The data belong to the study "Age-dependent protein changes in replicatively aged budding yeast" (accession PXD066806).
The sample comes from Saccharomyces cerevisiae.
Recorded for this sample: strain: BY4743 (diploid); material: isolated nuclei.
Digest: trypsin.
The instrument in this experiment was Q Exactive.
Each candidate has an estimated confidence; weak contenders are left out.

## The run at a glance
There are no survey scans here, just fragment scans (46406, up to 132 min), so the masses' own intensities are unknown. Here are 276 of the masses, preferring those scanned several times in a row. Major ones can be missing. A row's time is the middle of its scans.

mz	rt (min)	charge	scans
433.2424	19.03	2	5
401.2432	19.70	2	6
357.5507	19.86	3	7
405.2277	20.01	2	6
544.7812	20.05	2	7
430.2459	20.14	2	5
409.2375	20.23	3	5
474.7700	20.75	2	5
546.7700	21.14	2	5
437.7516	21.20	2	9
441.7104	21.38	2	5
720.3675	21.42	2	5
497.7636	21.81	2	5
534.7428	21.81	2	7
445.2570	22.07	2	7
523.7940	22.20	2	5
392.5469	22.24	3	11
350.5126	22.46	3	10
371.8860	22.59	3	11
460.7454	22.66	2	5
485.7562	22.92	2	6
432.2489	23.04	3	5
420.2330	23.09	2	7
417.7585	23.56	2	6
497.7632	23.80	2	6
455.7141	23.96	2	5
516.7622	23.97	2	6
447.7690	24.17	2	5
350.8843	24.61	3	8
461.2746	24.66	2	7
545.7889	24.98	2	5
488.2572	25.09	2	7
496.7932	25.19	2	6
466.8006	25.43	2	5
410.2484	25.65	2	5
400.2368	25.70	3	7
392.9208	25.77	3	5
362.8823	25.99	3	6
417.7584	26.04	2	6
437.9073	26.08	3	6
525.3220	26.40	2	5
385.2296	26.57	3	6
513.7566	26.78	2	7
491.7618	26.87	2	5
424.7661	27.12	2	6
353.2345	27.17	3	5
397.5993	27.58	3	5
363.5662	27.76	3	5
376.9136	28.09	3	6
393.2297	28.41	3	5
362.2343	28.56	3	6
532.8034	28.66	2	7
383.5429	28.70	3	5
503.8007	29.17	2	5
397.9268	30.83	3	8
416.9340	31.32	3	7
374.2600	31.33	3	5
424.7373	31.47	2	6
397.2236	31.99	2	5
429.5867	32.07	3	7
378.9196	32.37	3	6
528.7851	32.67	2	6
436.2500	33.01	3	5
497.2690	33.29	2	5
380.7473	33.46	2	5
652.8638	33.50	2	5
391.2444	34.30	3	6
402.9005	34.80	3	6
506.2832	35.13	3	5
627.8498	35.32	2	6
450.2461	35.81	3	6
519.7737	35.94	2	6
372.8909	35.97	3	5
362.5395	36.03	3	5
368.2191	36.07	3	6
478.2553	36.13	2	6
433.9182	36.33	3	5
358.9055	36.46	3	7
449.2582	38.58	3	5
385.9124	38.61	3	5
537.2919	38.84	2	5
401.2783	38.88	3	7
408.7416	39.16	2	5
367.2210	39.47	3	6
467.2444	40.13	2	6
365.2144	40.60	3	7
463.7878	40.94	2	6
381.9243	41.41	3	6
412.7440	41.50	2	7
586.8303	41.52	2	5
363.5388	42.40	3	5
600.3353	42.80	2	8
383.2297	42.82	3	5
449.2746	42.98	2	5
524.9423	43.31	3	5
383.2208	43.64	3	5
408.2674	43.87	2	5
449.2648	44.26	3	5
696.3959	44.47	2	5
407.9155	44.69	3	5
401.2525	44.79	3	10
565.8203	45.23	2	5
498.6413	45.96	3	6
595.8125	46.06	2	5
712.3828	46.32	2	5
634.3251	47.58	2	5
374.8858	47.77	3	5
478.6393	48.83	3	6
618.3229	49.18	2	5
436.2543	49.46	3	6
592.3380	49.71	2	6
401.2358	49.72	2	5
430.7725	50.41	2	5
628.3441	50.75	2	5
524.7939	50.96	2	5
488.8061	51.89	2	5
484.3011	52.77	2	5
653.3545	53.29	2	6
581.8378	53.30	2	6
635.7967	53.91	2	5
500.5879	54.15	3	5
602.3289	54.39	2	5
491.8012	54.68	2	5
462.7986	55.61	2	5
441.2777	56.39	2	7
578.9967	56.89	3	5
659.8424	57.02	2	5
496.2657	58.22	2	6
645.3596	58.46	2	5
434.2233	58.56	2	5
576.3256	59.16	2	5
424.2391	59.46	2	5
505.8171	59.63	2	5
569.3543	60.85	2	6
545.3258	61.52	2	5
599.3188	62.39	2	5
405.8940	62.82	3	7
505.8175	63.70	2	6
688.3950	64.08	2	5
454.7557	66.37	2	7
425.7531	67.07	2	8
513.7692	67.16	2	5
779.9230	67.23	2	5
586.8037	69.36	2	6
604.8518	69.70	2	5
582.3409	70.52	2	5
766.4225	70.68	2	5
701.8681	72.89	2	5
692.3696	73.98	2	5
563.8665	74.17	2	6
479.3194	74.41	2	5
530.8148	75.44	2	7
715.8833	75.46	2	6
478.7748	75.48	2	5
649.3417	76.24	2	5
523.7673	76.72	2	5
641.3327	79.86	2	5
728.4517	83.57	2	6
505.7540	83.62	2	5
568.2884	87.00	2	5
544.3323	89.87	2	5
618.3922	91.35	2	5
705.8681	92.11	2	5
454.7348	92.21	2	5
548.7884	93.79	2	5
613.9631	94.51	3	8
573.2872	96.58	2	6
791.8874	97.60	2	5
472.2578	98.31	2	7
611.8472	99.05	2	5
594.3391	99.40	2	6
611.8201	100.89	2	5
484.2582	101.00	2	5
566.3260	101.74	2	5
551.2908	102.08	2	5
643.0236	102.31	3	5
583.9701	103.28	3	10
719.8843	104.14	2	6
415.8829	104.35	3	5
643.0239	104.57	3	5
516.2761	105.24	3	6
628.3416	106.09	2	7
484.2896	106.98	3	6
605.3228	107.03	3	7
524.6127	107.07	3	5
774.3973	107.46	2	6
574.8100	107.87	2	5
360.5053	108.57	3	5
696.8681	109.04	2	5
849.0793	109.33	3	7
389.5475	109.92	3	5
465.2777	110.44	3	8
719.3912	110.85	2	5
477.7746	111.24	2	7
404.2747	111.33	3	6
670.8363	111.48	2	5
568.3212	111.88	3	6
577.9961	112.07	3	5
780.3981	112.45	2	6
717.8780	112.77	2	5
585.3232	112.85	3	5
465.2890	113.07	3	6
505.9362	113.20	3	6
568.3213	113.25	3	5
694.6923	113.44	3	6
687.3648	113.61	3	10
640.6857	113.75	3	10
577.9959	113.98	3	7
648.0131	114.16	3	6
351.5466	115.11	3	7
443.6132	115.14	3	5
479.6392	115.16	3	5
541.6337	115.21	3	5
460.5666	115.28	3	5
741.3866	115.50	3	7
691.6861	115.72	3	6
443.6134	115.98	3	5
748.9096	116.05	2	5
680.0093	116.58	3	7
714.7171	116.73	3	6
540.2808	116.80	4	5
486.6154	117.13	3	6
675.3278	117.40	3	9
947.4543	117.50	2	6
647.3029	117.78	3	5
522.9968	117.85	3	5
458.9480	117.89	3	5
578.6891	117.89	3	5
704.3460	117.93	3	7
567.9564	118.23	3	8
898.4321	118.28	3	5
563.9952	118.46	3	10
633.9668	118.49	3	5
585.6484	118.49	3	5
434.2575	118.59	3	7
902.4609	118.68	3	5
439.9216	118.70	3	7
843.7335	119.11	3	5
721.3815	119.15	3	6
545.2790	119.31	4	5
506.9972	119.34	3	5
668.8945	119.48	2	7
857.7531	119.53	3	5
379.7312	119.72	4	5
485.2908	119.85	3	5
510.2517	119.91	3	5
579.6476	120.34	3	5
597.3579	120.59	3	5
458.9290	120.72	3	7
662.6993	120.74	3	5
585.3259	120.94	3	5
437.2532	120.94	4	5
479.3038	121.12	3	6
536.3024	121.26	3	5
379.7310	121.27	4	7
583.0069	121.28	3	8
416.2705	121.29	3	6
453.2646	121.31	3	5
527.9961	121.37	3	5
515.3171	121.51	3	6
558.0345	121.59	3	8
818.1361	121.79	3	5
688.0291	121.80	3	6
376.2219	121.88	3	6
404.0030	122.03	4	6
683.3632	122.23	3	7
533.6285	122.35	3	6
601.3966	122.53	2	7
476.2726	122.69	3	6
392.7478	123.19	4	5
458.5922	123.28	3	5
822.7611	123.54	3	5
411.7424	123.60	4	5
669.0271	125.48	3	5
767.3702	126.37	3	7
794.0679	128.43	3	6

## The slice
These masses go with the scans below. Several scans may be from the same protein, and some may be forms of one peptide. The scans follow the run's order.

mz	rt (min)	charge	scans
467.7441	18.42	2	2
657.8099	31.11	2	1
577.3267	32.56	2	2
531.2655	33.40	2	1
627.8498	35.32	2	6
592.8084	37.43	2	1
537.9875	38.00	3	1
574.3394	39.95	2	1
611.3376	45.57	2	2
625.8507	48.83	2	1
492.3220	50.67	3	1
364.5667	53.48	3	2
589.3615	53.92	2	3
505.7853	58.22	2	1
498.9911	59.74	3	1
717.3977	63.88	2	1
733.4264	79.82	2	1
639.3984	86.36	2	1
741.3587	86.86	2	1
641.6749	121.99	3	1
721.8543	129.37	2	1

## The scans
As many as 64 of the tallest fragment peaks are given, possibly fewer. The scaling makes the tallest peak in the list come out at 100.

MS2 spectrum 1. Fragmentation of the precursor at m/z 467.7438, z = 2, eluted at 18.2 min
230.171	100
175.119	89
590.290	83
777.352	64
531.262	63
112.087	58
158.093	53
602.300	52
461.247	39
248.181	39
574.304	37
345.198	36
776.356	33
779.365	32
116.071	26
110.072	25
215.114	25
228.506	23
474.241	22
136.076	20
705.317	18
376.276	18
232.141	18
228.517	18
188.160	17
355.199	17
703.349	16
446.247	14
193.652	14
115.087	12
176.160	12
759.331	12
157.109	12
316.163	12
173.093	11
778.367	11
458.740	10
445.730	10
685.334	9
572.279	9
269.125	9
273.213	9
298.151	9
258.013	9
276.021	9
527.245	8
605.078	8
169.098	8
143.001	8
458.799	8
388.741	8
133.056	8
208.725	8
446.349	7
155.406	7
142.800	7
Fragment annotation: 112.087 [Imm-R-NH3] | 157.109 [y1-H2O] | 158.093 [y1-NH3] | 173.093 [int. AT] | 175.119 [y1] | 215.114 [y2-NH3] | 230.171 [intact tag] | 232.141 [y2] | 316.163 [y3-NH3] | 345.198 [b1] | 446.247 [a2] | 458.740 [parent-H2O^2] | 461.247 [y5] | 474.241 [b2] | 531.262 [b3] | 572.279 [y6-H2O] | 574.304 [a4] | 590.290 [y6] | 602.300 [b4] | 685.334 [b5-H2O] | 703.349 [b5]
Suggested sequence: [TMT6plex]-DEGATGR [99%]
From: Phosphoribosylformylglycinamidine synthase (ADE6, P38972)

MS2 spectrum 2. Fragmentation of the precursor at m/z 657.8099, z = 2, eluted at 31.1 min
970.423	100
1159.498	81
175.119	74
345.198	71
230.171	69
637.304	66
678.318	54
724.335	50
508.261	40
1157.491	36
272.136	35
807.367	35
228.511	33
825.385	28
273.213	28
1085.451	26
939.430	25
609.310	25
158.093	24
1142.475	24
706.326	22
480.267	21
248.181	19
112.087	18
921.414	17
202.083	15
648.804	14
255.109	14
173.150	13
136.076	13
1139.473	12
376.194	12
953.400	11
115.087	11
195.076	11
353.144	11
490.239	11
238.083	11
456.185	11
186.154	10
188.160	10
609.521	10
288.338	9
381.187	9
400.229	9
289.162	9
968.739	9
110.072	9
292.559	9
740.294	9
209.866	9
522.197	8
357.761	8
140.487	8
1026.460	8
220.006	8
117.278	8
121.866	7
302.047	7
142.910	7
Fragment annotation: 112.087 [Imm-R-NH3] | 136.076 [Imm-Y] | 158.093 [y1-NH3] | 175.119 [y1] | 202.083 [int. NS] | 230.171 [intact tag] | 272.136 [y2-NH3] | 289.162 [y2] | 345.198 [b1] | 376.194 [y3] | 480.267 [a2] | 490.239 [y4] | 508.261 [b2] | 609.310 [a3] | 637.304 [b3] | 648.804 [parent-H2O^2] | 678.318 [y6] | 706.326 [b4-H2O] | 724.335 [b4] | 807.367 [y7] | 825.385 [b5] | 921.414 [b6-H2O] | 939.430 [b6] | 953.400 [y8-NH3] | 970.423 [y8] | 1026.460 [b7]
Suggested sequence: [TMT6plex]-DYESTNSNR [99%]
From: Tricalbin-2 (TCB2, P48231)

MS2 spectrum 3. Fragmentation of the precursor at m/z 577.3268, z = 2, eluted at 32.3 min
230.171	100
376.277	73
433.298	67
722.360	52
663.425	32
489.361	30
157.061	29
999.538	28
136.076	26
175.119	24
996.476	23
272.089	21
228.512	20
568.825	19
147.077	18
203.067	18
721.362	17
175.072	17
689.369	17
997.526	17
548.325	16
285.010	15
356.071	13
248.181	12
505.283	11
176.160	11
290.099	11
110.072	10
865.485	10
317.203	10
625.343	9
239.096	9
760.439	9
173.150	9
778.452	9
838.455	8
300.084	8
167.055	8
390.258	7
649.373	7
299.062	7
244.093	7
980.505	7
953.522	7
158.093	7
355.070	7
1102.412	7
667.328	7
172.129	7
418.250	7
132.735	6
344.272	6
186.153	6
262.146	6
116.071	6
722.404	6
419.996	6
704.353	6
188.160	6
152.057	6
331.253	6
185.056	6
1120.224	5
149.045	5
Fragment annotation: 230.171 [intact tag] | 317.203 [b1] | 376.277 [y1] | 390.258 [a2] | 418.250 [b2] | 433.298 [y2] | 505.283 [b3] | 548.325 [y3] | 649.373 [y4] | 721.362 [b5]
Suggested sequence: [TMT6plex]-STSTDGK[TMT6plex] [99%]
From: Histone H2B.1 (HTB1, P02293)

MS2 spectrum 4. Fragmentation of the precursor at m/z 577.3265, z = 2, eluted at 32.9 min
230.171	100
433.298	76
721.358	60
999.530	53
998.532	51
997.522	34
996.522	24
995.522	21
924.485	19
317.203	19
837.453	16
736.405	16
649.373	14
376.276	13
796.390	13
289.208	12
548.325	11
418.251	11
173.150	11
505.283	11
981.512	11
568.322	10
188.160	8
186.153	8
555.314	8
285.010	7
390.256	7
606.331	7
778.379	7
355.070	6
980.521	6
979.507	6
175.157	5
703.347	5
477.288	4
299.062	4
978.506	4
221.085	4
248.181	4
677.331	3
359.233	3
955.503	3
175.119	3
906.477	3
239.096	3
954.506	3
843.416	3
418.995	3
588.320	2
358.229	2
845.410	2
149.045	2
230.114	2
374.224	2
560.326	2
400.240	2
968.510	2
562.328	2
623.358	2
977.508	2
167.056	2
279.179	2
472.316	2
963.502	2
Same precursor as scan 3. Recurring here: scan 3's b1, b2, b3, b5, y1, y2, y3 and y4.
Fragment annotation: 230.171 [intact tag] | 289.208 [a1] | 317.203 [b1] | 376.276 [y1] | 390.256 [a2] | 400.240 [b2-H2O] | 418.251 [b2] | 433.298 [y2] | 477.288 [a3] | 505.283 [b3] | 548.325 [y3] | 568.322 [parent-H2O^2] | 588.320 [b4-H2O] | 606.331 [b4] | 649.373 [y4] | 703.347 [b5-H2O] | 721.358 [b5] | 736.405 [y5] | 778.379 [b6] | 837.453 [y6]
Suggested sequence: [TMT6plex]-STSTDGK[TMT6plex] [99%]
From: Histone H2B.1 (HTB1, P02293)

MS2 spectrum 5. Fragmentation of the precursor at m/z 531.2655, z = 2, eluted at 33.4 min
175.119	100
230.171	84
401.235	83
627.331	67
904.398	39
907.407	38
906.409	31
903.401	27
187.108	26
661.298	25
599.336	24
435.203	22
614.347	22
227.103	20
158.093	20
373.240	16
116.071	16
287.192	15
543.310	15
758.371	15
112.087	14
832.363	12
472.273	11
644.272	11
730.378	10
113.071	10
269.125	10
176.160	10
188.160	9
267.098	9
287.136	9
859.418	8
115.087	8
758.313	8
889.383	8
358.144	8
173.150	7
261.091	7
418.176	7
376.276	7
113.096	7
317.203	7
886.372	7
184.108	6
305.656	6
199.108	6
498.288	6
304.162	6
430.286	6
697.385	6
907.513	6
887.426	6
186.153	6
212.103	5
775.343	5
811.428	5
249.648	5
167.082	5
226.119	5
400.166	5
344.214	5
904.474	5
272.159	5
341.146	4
Fragment annotation: 112.087 [Imm-R-NH3] | 158.093 [y1-NH3] | 175.119 [y1] | 184.108 [int. NP-CO] | 199.108 [int. PE-CO] | 212.103 [int. NP] | 227.103 [int. PE] | 230.171 [intact tag] | 261.091 [int. EM] | 287.136 [y2-NH3] | 287.192 [b1] | 304.162 [y2] | 341.146 [int. NPE] | 358.144 [int. PEM] | 373.240 [a2] | 401.235 [b2] | 418.176 [y3-NH3] | 435.203 [y3] | 498.288 [b3] | 599.336 [a4] | 627.331 [b4] | 644.272 [y5-NH3] | 661.298 [y5] | 730.378 [a5] | 758.313 [y6-NH3] | 758.371 [b5] | 775.343 [y6]
Suggested sequence: [TMT6plex]-GNPEMER [99%]
From: Phosphoribosylformylglycinamidine synthase (ADE6, P38972)

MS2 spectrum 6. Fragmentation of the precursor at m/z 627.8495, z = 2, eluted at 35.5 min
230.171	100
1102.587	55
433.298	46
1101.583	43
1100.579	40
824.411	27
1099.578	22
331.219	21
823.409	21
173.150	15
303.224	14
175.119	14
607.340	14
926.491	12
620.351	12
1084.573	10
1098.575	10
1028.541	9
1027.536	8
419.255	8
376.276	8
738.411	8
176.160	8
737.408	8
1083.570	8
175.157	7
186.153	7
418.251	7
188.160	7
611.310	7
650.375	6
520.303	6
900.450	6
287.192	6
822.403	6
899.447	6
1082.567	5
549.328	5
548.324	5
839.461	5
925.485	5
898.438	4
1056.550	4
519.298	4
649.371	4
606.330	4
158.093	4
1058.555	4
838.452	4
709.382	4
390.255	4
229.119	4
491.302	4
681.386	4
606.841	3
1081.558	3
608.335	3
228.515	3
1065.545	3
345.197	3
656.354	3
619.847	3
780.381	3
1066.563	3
Against scan 3, this peptide measures about 101.05 Da heavier. Shared peaks include scan 3's y1, y2, y3 and y4. Shifted by that mass: scan 3's b1 to 418.251 (b2 here), b2 to 519.298 (b3 here), b3 to 606.330 (b4 here), b5 to 822.403 (b6 here).
Fragment annotation: 230.171 [intact tag] | 303.224 [a1] | 331.219 [b1] | 376.276 [y1] | 390.255 [a2] | 418.251 [b2] | 433.298 [y2] | 491.302 [a3] | 519.298 [b3] | 548.324 [y3] | 606.330 [b4] | 649.371 [y4] | 822.403 [b6]
Suggested sequence: [TMT6plex]-TSTSTDGK[TMT6plex] [99%]
From: Histone H2B.1 (HTB1, P02293)

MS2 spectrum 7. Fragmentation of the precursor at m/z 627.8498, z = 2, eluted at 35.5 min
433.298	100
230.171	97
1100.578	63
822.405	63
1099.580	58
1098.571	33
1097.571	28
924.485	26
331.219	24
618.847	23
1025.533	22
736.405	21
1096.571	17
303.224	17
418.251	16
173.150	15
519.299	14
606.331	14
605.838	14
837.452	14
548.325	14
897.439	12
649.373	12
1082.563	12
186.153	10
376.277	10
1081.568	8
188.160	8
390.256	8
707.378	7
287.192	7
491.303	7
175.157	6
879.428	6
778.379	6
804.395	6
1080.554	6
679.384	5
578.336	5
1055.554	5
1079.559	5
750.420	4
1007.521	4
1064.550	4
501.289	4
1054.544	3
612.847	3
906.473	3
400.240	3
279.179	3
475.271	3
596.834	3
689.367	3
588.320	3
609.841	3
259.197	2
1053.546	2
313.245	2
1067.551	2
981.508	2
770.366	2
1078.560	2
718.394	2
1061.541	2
Same precursor as scan 6 and at about the same time. Shared peaks include scan 6's b2, b3, b4, b6, y1, y2, y3 and y4.
Fragment annotation: 230.171 [intact tag] | 303.224 [a1] | 331.219 [b1] | 376.277 [y1] | 390.256 [a2] | 400.240 [b2-H2O] | 418.251 [b2] | 433.298 [y2] | 491.303 [a3] | 501.289 [b3-H2O] | 519.299 [b3] | 548.325 [y3] | 578.336 [a4] | 588.320 [b4-H2O] | 606.331 [b4] | 618.847 [parent-H2O^2] | 649.373 [y4] | 679.384 [a5] | 689.367 [b5-H2O] | 707.378 [b5] | 718.394 [y5-H2O] | 736.405 [y5] | 804.395 [b6-H2O] | 822.405 [b6] | 837.452 [y6] | 879.428 [b7] | 906.473 [y7-H2O] | 924.485 [y7]
Suggested sequence: [TMT6plex]-TSTSTDGK[TMT6plex] [99%]
From: Histone H2B.1 (HTB1, P02293)

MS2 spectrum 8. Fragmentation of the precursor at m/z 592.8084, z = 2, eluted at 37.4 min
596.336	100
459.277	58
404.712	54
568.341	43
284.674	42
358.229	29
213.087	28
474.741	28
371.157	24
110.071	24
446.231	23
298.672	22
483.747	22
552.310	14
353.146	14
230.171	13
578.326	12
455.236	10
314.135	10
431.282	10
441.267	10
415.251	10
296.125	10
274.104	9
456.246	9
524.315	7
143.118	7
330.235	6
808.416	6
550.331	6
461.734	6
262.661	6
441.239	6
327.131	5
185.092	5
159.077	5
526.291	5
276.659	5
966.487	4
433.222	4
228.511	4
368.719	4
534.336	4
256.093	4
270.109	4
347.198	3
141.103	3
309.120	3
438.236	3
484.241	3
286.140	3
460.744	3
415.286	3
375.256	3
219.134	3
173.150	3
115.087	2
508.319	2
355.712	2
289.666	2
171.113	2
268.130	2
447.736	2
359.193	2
Fragment annotation: 110.071 [Imm-H] | 143.118 [int. GI-CO] | 159.077 [int. TG] | 171.113 [int. GI] | 185.092 [int. PD-CO] | 213.087 [int. PD] | 219.134 [y2] | 230.171 [intact tag] | 256.093 [int. DTG-H2O] | 274.104 [int. DTG] | 296.125 [int. PDT-H2O] | 314.135 [int. PDT] | 330.235 [a1] | 347.198 [b4^2] | 358.229 [b1] | 359.193 [y4-H2O] | 371.157 [int. PDTG] | 404.712 [b5^2] | 431.282 [a2] | 441.267 [b2-H2O] | 446.231 [b6-H2O^2] | 455.236 [b6^2] | 459.277 [b2] | 474.741 [b7-H2O^2] | 483.747 [b7^2] | 484.241 [int. PDTGI] | 568.341 [a3] | 578.326 [b3-H2O] | 596.336 [b3] | 808.416 [b5] | 966.487 [b7]
Suggested sequence: [TMT6plex]-QTHPDTGIS [99%]
From: Histone H2B.1 (HTB1, P02293) (or a close relative)

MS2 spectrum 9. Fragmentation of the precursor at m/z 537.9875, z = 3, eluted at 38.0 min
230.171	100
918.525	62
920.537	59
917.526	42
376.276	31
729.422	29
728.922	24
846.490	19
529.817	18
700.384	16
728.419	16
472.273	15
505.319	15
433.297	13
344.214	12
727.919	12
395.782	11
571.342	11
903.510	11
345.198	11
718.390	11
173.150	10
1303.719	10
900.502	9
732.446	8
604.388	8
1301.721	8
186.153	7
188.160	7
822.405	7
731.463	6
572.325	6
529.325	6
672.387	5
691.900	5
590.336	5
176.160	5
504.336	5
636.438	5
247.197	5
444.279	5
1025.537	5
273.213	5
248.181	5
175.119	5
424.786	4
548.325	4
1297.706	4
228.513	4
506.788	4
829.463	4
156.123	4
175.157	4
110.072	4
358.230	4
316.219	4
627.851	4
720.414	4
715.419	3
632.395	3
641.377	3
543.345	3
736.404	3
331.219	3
Relative to scan 7, this peptide measures about 357.26 Da heavier. The peaks in common include scan 7's y1, y2, y3 and y5.
Fragment annotation: 230.171 [intact tag] | 376.276 [y1] | 433.297 [y2] | 548.325 [y3] | 590.336 [b7^2] | 718.390 [y5-H2O] | 736.404 [y5] | 1025.537 [y8]
Suggested sequence: [TMT6plex]-K[TMT6plex]TSTSTDGK[TMT6plex] [90%]
From: Histone H2B.1 (HTB1, P02293)

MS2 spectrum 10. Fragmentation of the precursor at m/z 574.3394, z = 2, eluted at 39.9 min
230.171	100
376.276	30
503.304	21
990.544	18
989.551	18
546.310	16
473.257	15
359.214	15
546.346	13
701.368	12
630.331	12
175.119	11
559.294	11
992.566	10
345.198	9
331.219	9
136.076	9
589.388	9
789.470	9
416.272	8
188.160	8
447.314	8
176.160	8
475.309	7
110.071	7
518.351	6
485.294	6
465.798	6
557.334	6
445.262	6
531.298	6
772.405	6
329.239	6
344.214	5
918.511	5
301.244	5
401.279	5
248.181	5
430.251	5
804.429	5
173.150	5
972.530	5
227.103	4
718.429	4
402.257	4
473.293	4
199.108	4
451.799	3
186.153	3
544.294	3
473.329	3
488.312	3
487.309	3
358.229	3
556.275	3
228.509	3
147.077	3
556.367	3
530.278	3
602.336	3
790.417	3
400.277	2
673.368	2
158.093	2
Fragment annotation: 230.171 [intact tag] | 331.219 [a1] | 359.214 [b1] | 376.276 [y1] | 402.257 [a2] | 430.251 [b2] | 447.314 [y2] | 518.351 [y3] | 531.298 [a3] | 559.294 [b3] | 589.388 [y4] | 602.336 [a4] | 630.331 [b4] | 701.368 [b5] | 718.429 [y5] | 772.405 [b6] | 789.470 [y6]
Suggested sequence: [TMT6plex]-EAEAAAK[TMT6plex] [99%]
From: Cytochrome b-c1 complex subunit 7, mitochondrial (QCR7, P00128)

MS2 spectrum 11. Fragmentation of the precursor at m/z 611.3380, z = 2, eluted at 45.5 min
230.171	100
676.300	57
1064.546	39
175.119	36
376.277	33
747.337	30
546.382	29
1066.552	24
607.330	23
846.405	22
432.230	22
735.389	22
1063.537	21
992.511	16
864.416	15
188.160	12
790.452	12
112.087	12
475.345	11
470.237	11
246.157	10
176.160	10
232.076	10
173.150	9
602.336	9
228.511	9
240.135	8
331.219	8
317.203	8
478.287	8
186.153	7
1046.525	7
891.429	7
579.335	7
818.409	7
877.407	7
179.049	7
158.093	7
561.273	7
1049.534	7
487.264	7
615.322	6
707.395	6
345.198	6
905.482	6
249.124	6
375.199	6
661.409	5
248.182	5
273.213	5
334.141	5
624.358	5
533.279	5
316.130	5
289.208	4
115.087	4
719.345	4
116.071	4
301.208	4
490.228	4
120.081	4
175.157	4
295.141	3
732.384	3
Fragment annotation: 230.171 [intact tag] | 289.208 [a1] | 317.203 [b1] | 376.277 [y1] | 432.230 [b2] | 475.345 [y2] | 533.279 [a3] | 546.382 [y3] | 561.273 [b3] | 602.336 [parent-H2O^2] | 661.409 [y4] | 676.300 [b4] | 719.345 [a5] | 747.337 [b5] | 790.452 [y5] | 818.409 [a6] | 846.405 [b6] | 905.482 [y6]
Suggested sequence: [TMT6plex]-SDEDAVK[TMT6plex] [99%]
From: Mitochondrial inner membrane m-AAA protease component YTA12 (YTA12, P40341)

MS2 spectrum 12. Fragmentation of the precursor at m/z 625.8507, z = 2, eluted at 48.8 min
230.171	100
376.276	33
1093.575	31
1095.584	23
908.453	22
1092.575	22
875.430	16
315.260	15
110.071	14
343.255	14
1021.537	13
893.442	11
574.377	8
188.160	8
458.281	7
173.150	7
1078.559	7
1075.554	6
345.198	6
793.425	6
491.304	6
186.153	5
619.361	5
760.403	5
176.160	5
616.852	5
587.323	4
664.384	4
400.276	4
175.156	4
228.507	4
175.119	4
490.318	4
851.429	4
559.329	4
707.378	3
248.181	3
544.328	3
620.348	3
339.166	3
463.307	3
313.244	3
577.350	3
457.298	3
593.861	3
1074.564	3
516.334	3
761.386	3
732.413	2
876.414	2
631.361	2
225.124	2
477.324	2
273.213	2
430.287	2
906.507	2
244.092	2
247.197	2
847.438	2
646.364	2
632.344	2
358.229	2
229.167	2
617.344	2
Fragment annotation: 230.171 [intact tag] | 315.260 [a1] | 343.255 [b1] | 376.276 [y1] | 400.276 [b2] | 457.298 [b3] | 491.304 [y2] | 516.334 [a4] | 544.328 [b4] | 616.852 [parent-H2O^2] | 617.344 [parent-NH3^2] | 620.348 [y3] | 631.361 [b5] | 707.378 [y4] | 732.413 [a6] | 760.403 [b6] | 847.438 [a7] | 851.429 [y6] | 875.430 [b7] | 908.453 [y7]
Suggested sequence: [TMT6plex]-IGGSSEDK[TMT6plex] [90%]
From: Lysine--tRNA ligase, mitochondrial (MSK1, P32048)

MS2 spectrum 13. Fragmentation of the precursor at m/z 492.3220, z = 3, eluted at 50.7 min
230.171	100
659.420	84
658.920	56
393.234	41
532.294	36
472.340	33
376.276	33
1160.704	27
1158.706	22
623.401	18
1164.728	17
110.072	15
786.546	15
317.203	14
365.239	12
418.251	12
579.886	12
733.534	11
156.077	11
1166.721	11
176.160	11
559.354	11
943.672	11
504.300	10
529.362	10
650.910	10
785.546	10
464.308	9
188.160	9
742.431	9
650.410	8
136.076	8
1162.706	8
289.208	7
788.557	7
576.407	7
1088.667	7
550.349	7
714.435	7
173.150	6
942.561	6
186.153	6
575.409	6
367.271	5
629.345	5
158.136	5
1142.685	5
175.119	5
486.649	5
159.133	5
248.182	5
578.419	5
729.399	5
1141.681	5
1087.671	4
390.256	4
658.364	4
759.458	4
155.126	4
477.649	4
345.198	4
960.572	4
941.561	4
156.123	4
Fragment annotation: 230.171 [intact tag] | 289.208 [a1] | 317.203 [b1] | 367.271 [y2^2] | 376.276 [y1] | 390.256 [a2] | 418.251 [b2] | 472.340 [y4^2] | 486.649 [parent-NH3^3] | 504.300 [a3] | 529.362 [y5^2] | 532.294 [b3] | 550.349 [b6^2] | 579.886 [y6^2] | 629.345 [b4] | 714.435 [a5] | 733.534 [y2] | 742.431 [b5] | 943.672 [y4]
Suggested sequence: [TMT6plex]-STNPIK[TMT6plex]K[TMT6plex] [99%]
From: V0 assembly protein 1 (VOA1, P53262)

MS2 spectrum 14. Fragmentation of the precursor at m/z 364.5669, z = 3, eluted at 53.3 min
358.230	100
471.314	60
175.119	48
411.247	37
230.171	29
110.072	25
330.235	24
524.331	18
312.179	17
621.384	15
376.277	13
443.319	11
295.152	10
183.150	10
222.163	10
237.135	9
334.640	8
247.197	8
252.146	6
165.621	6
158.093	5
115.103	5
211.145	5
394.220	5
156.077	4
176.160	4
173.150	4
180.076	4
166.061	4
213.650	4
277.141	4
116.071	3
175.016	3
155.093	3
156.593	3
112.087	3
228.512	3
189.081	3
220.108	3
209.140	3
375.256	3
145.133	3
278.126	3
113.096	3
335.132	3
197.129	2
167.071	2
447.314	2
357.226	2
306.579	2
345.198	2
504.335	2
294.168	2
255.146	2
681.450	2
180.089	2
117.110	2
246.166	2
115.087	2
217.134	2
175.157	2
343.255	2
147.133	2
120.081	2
Fragment annotation: 110.072 [Imm-H] | 112.087 [Imm-R-NH3] | 156.593 [y2^2] | 158.093 [y1-NH3] | 175.119 [y1] | 183.150 [int. IP-CO] | 209.140 [int. VH-CO] | 211.145 [int. IP] | 230.171 [intact tag] | 237.135 [int. VH] | 294.168 [y2-H2O] | 295.152 [y2-NH3] | 312.179 [y2] | 330.235 [a1] | 358.230 [b1] | 394.220 [y3-NH3] | 411.247 [y3] | 443.319 [a2] | 471.314 [b2] | 524.331 [y4] | 621.384 [y5] | 681.450 [b4]
Suggested sequence: [TMT6plex]-QIPIVHR [99%]
From: Signal peptidase complex catalytic subunit SEC11 (SEC11, P15367)

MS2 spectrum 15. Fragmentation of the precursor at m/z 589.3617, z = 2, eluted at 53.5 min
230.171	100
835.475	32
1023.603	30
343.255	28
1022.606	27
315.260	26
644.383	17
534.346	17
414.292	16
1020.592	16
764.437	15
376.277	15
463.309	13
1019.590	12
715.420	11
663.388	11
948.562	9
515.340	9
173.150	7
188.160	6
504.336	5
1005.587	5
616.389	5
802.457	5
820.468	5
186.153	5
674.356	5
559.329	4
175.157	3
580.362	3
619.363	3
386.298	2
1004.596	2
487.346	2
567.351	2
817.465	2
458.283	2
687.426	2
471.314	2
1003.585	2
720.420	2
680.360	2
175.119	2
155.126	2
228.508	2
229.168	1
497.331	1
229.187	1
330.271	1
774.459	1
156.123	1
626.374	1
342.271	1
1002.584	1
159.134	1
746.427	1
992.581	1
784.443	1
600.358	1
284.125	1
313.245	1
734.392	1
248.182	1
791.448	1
Fragment annotation: 230.171 [intact tag] | 315.260 [a1] | 343.255 [b1] | 376.277 [y1] | 386.298 [a2] | 414.292 [b2] | 463.309 [y2] | 487.346 [a3] | 497.331 [b3-H2O] | 515.340 [b3] | 534.346 [y3] | 580.362 [parent-H2O^2] | 616.389 [a4] | 626.374 [b4-H2O] | 644.383 [b4] | 663.388 [y4] | 687.426 [a5] | 715.420 [b5] | 746.427 [y5-H2O] | 764.437 [y5] | 774.459 [a6] | 784.443 [b6-H2O] | 802.457 [b6] | 817.465 [y6-H2O] | 835.475 [y6]
Suggested sequence: [TMT6plex]-IATEASK[TMT6plex] [99%]
From: Histone H2B.1 (HTB1, P02293) (or a close relative)

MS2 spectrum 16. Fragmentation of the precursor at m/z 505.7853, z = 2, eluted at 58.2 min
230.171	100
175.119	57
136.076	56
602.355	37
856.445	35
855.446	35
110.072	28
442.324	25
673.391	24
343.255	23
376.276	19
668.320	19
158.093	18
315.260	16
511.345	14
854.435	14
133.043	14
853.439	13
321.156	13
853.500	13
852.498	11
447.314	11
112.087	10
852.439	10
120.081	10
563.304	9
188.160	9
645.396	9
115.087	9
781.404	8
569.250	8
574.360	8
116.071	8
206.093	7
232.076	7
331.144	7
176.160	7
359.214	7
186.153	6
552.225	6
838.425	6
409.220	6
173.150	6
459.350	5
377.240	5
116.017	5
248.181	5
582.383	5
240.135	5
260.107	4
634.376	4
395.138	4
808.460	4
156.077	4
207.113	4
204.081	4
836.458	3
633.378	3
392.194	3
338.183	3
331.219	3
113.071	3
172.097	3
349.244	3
Fragment annotation: nothing assigned
Suggested sequence: not identified

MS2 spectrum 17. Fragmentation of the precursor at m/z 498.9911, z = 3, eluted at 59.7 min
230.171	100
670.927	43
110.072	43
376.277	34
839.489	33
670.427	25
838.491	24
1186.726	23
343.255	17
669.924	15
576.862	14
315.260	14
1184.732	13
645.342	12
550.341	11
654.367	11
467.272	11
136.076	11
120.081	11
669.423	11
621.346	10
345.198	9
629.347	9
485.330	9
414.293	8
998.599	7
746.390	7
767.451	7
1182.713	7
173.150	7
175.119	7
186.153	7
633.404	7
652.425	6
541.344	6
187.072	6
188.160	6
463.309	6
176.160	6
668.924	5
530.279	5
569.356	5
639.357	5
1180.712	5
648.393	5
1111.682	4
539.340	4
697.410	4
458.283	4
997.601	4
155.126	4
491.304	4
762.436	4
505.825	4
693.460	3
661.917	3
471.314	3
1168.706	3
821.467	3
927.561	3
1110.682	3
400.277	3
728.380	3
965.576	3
Fragment annotation: 136.076 [Imm-Y] | 230.171 [intact tag] | 315.260 [a1] | 343.255 [b1] | 376.277 [y1] | 414.293 [b2] | 485.330 [b3] | 505.825 [y4^2] | 541.344 [y5^2] | 576.862 [y6^2] | 648.393 [b4] | 762.436 [b5]
Suggested sequence: [TMT6plex]-LAAYNK[TMT6plex]K[TMT6plex] [99%]
From: Histone H2B.1 (HTB1, P02293) (or a close relative)

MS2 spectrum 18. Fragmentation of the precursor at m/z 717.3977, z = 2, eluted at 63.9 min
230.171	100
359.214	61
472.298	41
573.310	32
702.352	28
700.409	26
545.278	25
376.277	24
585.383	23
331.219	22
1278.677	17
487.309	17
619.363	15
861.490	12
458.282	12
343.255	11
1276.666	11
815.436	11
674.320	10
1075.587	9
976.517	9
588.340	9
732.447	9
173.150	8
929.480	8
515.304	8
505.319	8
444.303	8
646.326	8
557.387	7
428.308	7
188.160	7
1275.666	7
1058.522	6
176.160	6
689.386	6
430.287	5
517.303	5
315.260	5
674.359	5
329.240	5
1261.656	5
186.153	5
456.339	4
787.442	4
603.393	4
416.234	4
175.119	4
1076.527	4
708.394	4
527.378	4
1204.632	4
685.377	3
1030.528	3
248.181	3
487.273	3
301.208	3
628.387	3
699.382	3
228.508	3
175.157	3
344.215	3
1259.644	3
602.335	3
Fragment annotation: 230.171 [intact tag] | 331.219 [a1] | 359.214 [b1] | 376.277 [y1] | 430.287 [a2] | 458.282 [b2] | 487.309 [y2-H2O] | 505.319 [y2] | 573.310 [b3] | 602.335 [y3-NH3] | 619.363 [y3] | 674.359 [a4] | 702.352 [b4] | 708.394 [parent-H2O^2] | 732.447 [y4] | 787.442 [a5] | 815.436 [b5] | 861.490 [y5] | 929.480 [b6] | 976.517 [y6] | 1030.528 [a7] | 1058.522 [b7] | 1075.587 [y7]
Suggested sequence: [TMT6plex]-EVDEINEK[TMT6plex] [99%]
From: Tricalbin-2 (TCB2, P48231)

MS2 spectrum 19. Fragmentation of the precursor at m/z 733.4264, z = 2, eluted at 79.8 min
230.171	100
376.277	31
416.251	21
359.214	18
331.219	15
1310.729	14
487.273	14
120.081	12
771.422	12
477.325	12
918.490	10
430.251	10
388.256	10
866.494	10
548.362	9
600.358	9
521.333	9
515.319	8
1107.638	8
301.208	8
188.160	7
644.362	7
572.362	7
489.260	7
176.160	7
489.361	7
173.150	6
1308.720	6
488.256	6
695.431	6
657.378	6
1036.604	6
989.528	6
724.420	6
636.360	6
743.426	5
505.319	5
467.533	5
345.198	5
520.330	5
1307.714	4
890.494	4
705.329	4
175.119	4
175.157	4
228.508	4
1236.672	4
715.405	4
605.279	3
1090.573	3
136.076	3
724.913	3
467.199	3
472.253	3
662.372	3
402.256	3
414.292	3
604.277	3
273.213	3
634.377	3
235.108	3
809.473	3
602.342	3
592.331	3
Fragment annotation: 120.081 [Imm-F] | 230.171 [intact tag] | 331.219 [a1] | 359.214 [b1] | 376.277 [y1] | 402.256 [a2] | 430.251 [b2] | 477.325 [y2] | 487.273 [b3] | 548.362 [y3] | 572.362 [a4] | 600.358 [b4] | 657.378 [b5] | 695.431 [y4] | 724.420 [parent-H2O^2] | 724.913 [parent-NH3^2] | 743.426 [a6] | 771.422 [b6] | 809.473 [y5] | 866.494 [y6] | 890.494 [a7] | 918.490 [b7] | 989.528 [b8] | 1036.604 [y8] | 1090.573 [b9] | 1107.638 [y9]
Suggested sequence: [TMT6plex]-EAGLGNFATK[TMT6plex] [99%]
From: Tricalbin-2 (TCB2, P48231)

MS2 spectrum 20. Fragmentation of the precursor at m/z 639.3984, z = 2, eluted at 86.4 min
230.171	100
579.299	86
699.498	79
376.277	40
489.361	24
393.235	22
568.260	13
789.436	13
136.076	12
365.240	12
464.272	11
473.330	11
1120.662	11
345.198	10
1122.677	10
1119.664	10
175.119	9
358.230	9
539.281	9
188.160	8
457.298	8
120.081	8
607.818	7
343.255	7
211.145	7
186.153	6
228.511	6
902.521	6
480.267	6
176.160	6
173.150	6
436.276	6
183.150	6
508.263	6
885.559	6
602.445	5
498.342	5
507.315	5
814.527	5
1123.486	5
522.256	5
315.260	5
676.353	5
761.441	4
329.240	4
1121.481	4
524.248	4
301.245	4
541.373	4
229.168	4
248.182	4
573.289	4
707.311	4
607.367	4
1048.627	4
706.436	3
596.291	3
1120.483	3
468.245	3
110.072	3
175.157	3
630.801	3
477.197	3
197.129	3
Fragment annotation: 136.076 [Imm-Y] | 183.150 [int. PL-CO] | 211.145 [int. PL] | 230.171 [intact tag] | 365.240 [a1] | 376.277 [y1] | 393.235 [b1] | 436.276 [a2] | 464.272 [b2] | 489.361 [y2] | 579.299 [b3] | 602.445 [y3] | 676.353 [b4] | 699.498 [y4] | 761.441 [a5] | 789.436 [b5] | 814.527 [y5] | 885.559 [y6] | 902.521 [b6]
Suggested sequence: [TMT6plex]-YADPLLK[TMT6plex] [99%]
From: Mitochondrial inner membrane m-AAA protease component YTA12 (YTA12, P40341) (or a close relative)

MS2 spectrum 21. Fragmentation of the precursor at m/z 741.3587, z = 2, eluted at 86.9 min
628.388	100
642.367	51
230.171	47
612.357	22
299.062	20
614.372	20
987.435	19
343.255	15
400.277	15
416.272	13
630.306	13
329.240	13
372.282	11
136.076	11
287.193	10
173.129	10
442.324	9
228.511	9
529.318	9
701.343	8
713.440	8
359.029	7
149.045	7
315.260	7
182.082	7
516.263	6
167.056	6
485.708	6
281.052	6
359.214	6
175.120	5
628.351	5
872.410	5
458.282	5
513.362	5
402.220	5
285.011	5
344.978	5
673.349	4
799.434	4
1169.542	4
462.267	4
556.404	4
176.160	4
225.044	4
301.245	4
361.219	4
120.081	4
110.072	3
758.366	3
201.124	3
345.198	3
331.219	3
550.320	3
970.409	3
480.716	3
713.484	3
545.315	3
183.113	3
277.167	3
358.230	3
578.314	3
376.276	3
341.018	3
Fragment annotation: 136.076 [Imm-Y] | 182.082 [y1] | 230.171 [intact tag] | 287.193 [b1] | 402.220 [b2] | 516.263 [b3] | 630.306 [b4] | 673.349 [a5] | 701.343 [b5] | 758.366 [b6] | 872.410 [b7] | 970.409 [b8-NH3] | 987.435 [b8] | 1169.542 [b10-H2O]
Suggested sequence: [TMT6plex]-GDNNAGNDISLY [99%]
From: Signal peptidase complex catalytic subunit SEC11 (SEC11, P15367)

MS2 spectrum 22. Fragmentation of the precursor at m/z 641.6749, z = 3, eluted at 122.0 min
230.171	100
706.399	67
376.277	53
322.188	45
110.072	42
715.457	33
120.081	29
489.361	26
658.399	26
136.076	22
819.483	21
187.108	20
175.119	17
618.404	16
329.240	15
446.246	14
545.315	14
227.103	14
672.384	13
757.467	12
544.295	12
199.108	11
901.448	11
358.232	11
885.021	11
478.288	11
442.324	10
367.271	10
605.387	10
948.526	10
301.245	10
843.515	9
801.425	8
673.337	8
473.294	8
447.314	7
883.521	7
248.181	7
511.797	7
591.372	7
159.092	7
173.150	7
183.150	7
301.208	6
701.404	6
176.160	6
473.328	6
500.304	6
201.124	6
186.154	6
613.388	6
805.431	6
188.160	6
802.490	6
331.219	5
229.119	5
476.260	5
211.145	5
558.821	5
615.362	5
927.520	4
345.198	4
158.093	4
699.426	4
Fragment annotation: 120.081 [Imm-F] | 158.093 [y1-NH3] | 175.119 [y1] | 230.171 [intact tag] | 301.208 [b1] | 322.188 [y2] | 446.246 [y5-H2O^2] | 511.797 [y6^2] | 544.295 [b3] | 673.337 [b4] | 801.425 [b10^2] | 901.448 [b6]
Suggested sequence: [TMT6plex]-AQDELDIDK[TMT6plex]DFR [99%]
From: Mitochondrial inner membrane m-AAA protease component YTA12 (YTA12, P40341)

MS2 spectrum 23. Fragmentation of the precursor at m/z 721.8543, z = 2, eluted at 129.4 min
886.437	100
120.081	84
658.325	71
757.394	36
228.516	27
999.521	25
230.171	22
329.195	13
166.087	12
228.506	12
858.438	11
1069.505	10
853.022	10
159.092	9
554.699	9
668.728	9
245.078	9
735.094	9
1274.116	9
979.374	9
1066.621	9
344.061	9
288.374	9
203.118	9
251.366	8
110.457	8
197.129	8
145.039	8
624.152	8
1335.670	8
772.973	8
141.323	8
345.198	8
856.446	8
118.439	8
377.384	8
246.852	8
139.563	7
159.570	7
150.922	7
Fragment annotation: 120.081 [Imm-F] | 166.087 [y1] | 230.171 [intact tag] | 345.198 [b1] | 658.325 [b4] | 757.394 [b5] | 858.438 [a6] | 886.437 [b6] | 999.521 [b7]
Suggested sequence: [TMT6plex]-DPTDVELFMF [99%]
From: Phosphoribosylformylglycinamidine synthase (ADE6, P38972)

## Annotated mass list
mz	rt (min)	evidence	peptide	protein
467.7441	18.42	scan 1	[TMT6plex]-DEGATGR	ADE6
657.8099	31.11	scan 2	[TMT6plex]-DYESTNSNR	TCB2
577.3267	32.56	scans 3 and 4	[TMT6plex]-STSTDGK[TMT6plex]	HTB1
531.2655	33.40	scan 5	[TMT6plex]-GNPEMER	ADE6
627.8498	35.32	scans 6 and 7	[TMT6plex]-TSTSTDGK[TMT6plex]	HTB1
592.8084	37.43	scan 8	[TMT6plex]-QTHPDTGIS	HTB1 (or a close relative)
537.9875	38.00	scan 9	[TMT6plex]-K[TMT6plex]TSTSTDGK[TMT6plex]	HTB1
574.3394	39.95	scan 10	[TMT6plex]-EAEAAAK[TMT6plex]	QCR7
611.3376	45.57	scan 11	[TMT6plex]-SDEDAVK[TMT6plex]	YTA12
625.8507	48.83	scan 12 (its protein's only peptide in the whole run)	[TMT6plex]-IGGSSEDK[TMT6plex]	MSK1 (rests on one peptide)
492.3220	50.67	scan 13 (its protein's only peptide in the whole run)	[TMT6plex]-STNPIK[TMT6plex]K[TMT6plex]	VOA1 (rests on one peptide)
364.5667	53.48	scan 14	[TMT6plex]-QIPIVHR	SEC11
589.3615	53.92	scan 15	[TMT6plex]-IATEASK[TMT6plex]	HTB1 (or a close relative)
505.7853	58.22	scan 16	unlabelled	-
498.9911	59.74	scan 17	[TMT6plex]-LAAYNK[TMT6plex]K[TMT6plex]	HTB1 (or a close relative)
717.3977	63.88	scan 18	[TMT6plex]-EVDEINEK[TMT6plex]	TCB2
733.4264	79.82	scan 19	[TMT6plex]-EAGLGNFATK[TMT6plex]	TCB2
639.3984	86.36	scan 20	[TMT6plex]-YADPLLK[TMT6plex]	YTA12 (or a close relative)
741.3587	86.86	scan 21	[TMT6plex]-GDNNAGNDISLY	SEC11
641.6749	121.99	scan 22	[TMT6plex]-AQDELDIDK[TMT6plex]DFR	YTA12
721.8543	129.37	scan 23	[TMT6plex]-DPTDVELFMF	ADE6

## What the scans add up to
- Scans 1, 5 and 23: 3 peptides of Phosphoribosylformylglycinamidine synthase (ADE6, P38972). These scans cover residues 237-246, 356-362 and 513-519 of its 1358 residues.
- Scans 2, 18 and 19: 3 peptides of Tricalbin-2 (TCB2, P48231). These scans cover residues 791-798, 1056-1064 and 1117-1126 of its 1178 residues.
- Scans 3, 4, 6, 7, 8, 9, 15 and 17: 6 peptides of Histone H2B.1 (HTB1, P02293). These scans cover residues 23-31, 51-59 and 77-90 of its 131 residues. 3 of the peptides could also come from a close relative.
- Scans 11, 20 and 22: 3 peptides of Mitochondrial inner membrane m-AAA protease component YTA12 (YTA12, P40341). These scans cover residues 269-280, 574-580 and 626-632 of its 825 residues. 1 of the peptides could also come from a close relative.
- Scans 14 and 21: 2 peptides of Signal peptidase complex catalytic subunit SEC11 (SEC11, P15367). These scans cover residues 78-84 and 102-113 of its 167 residues.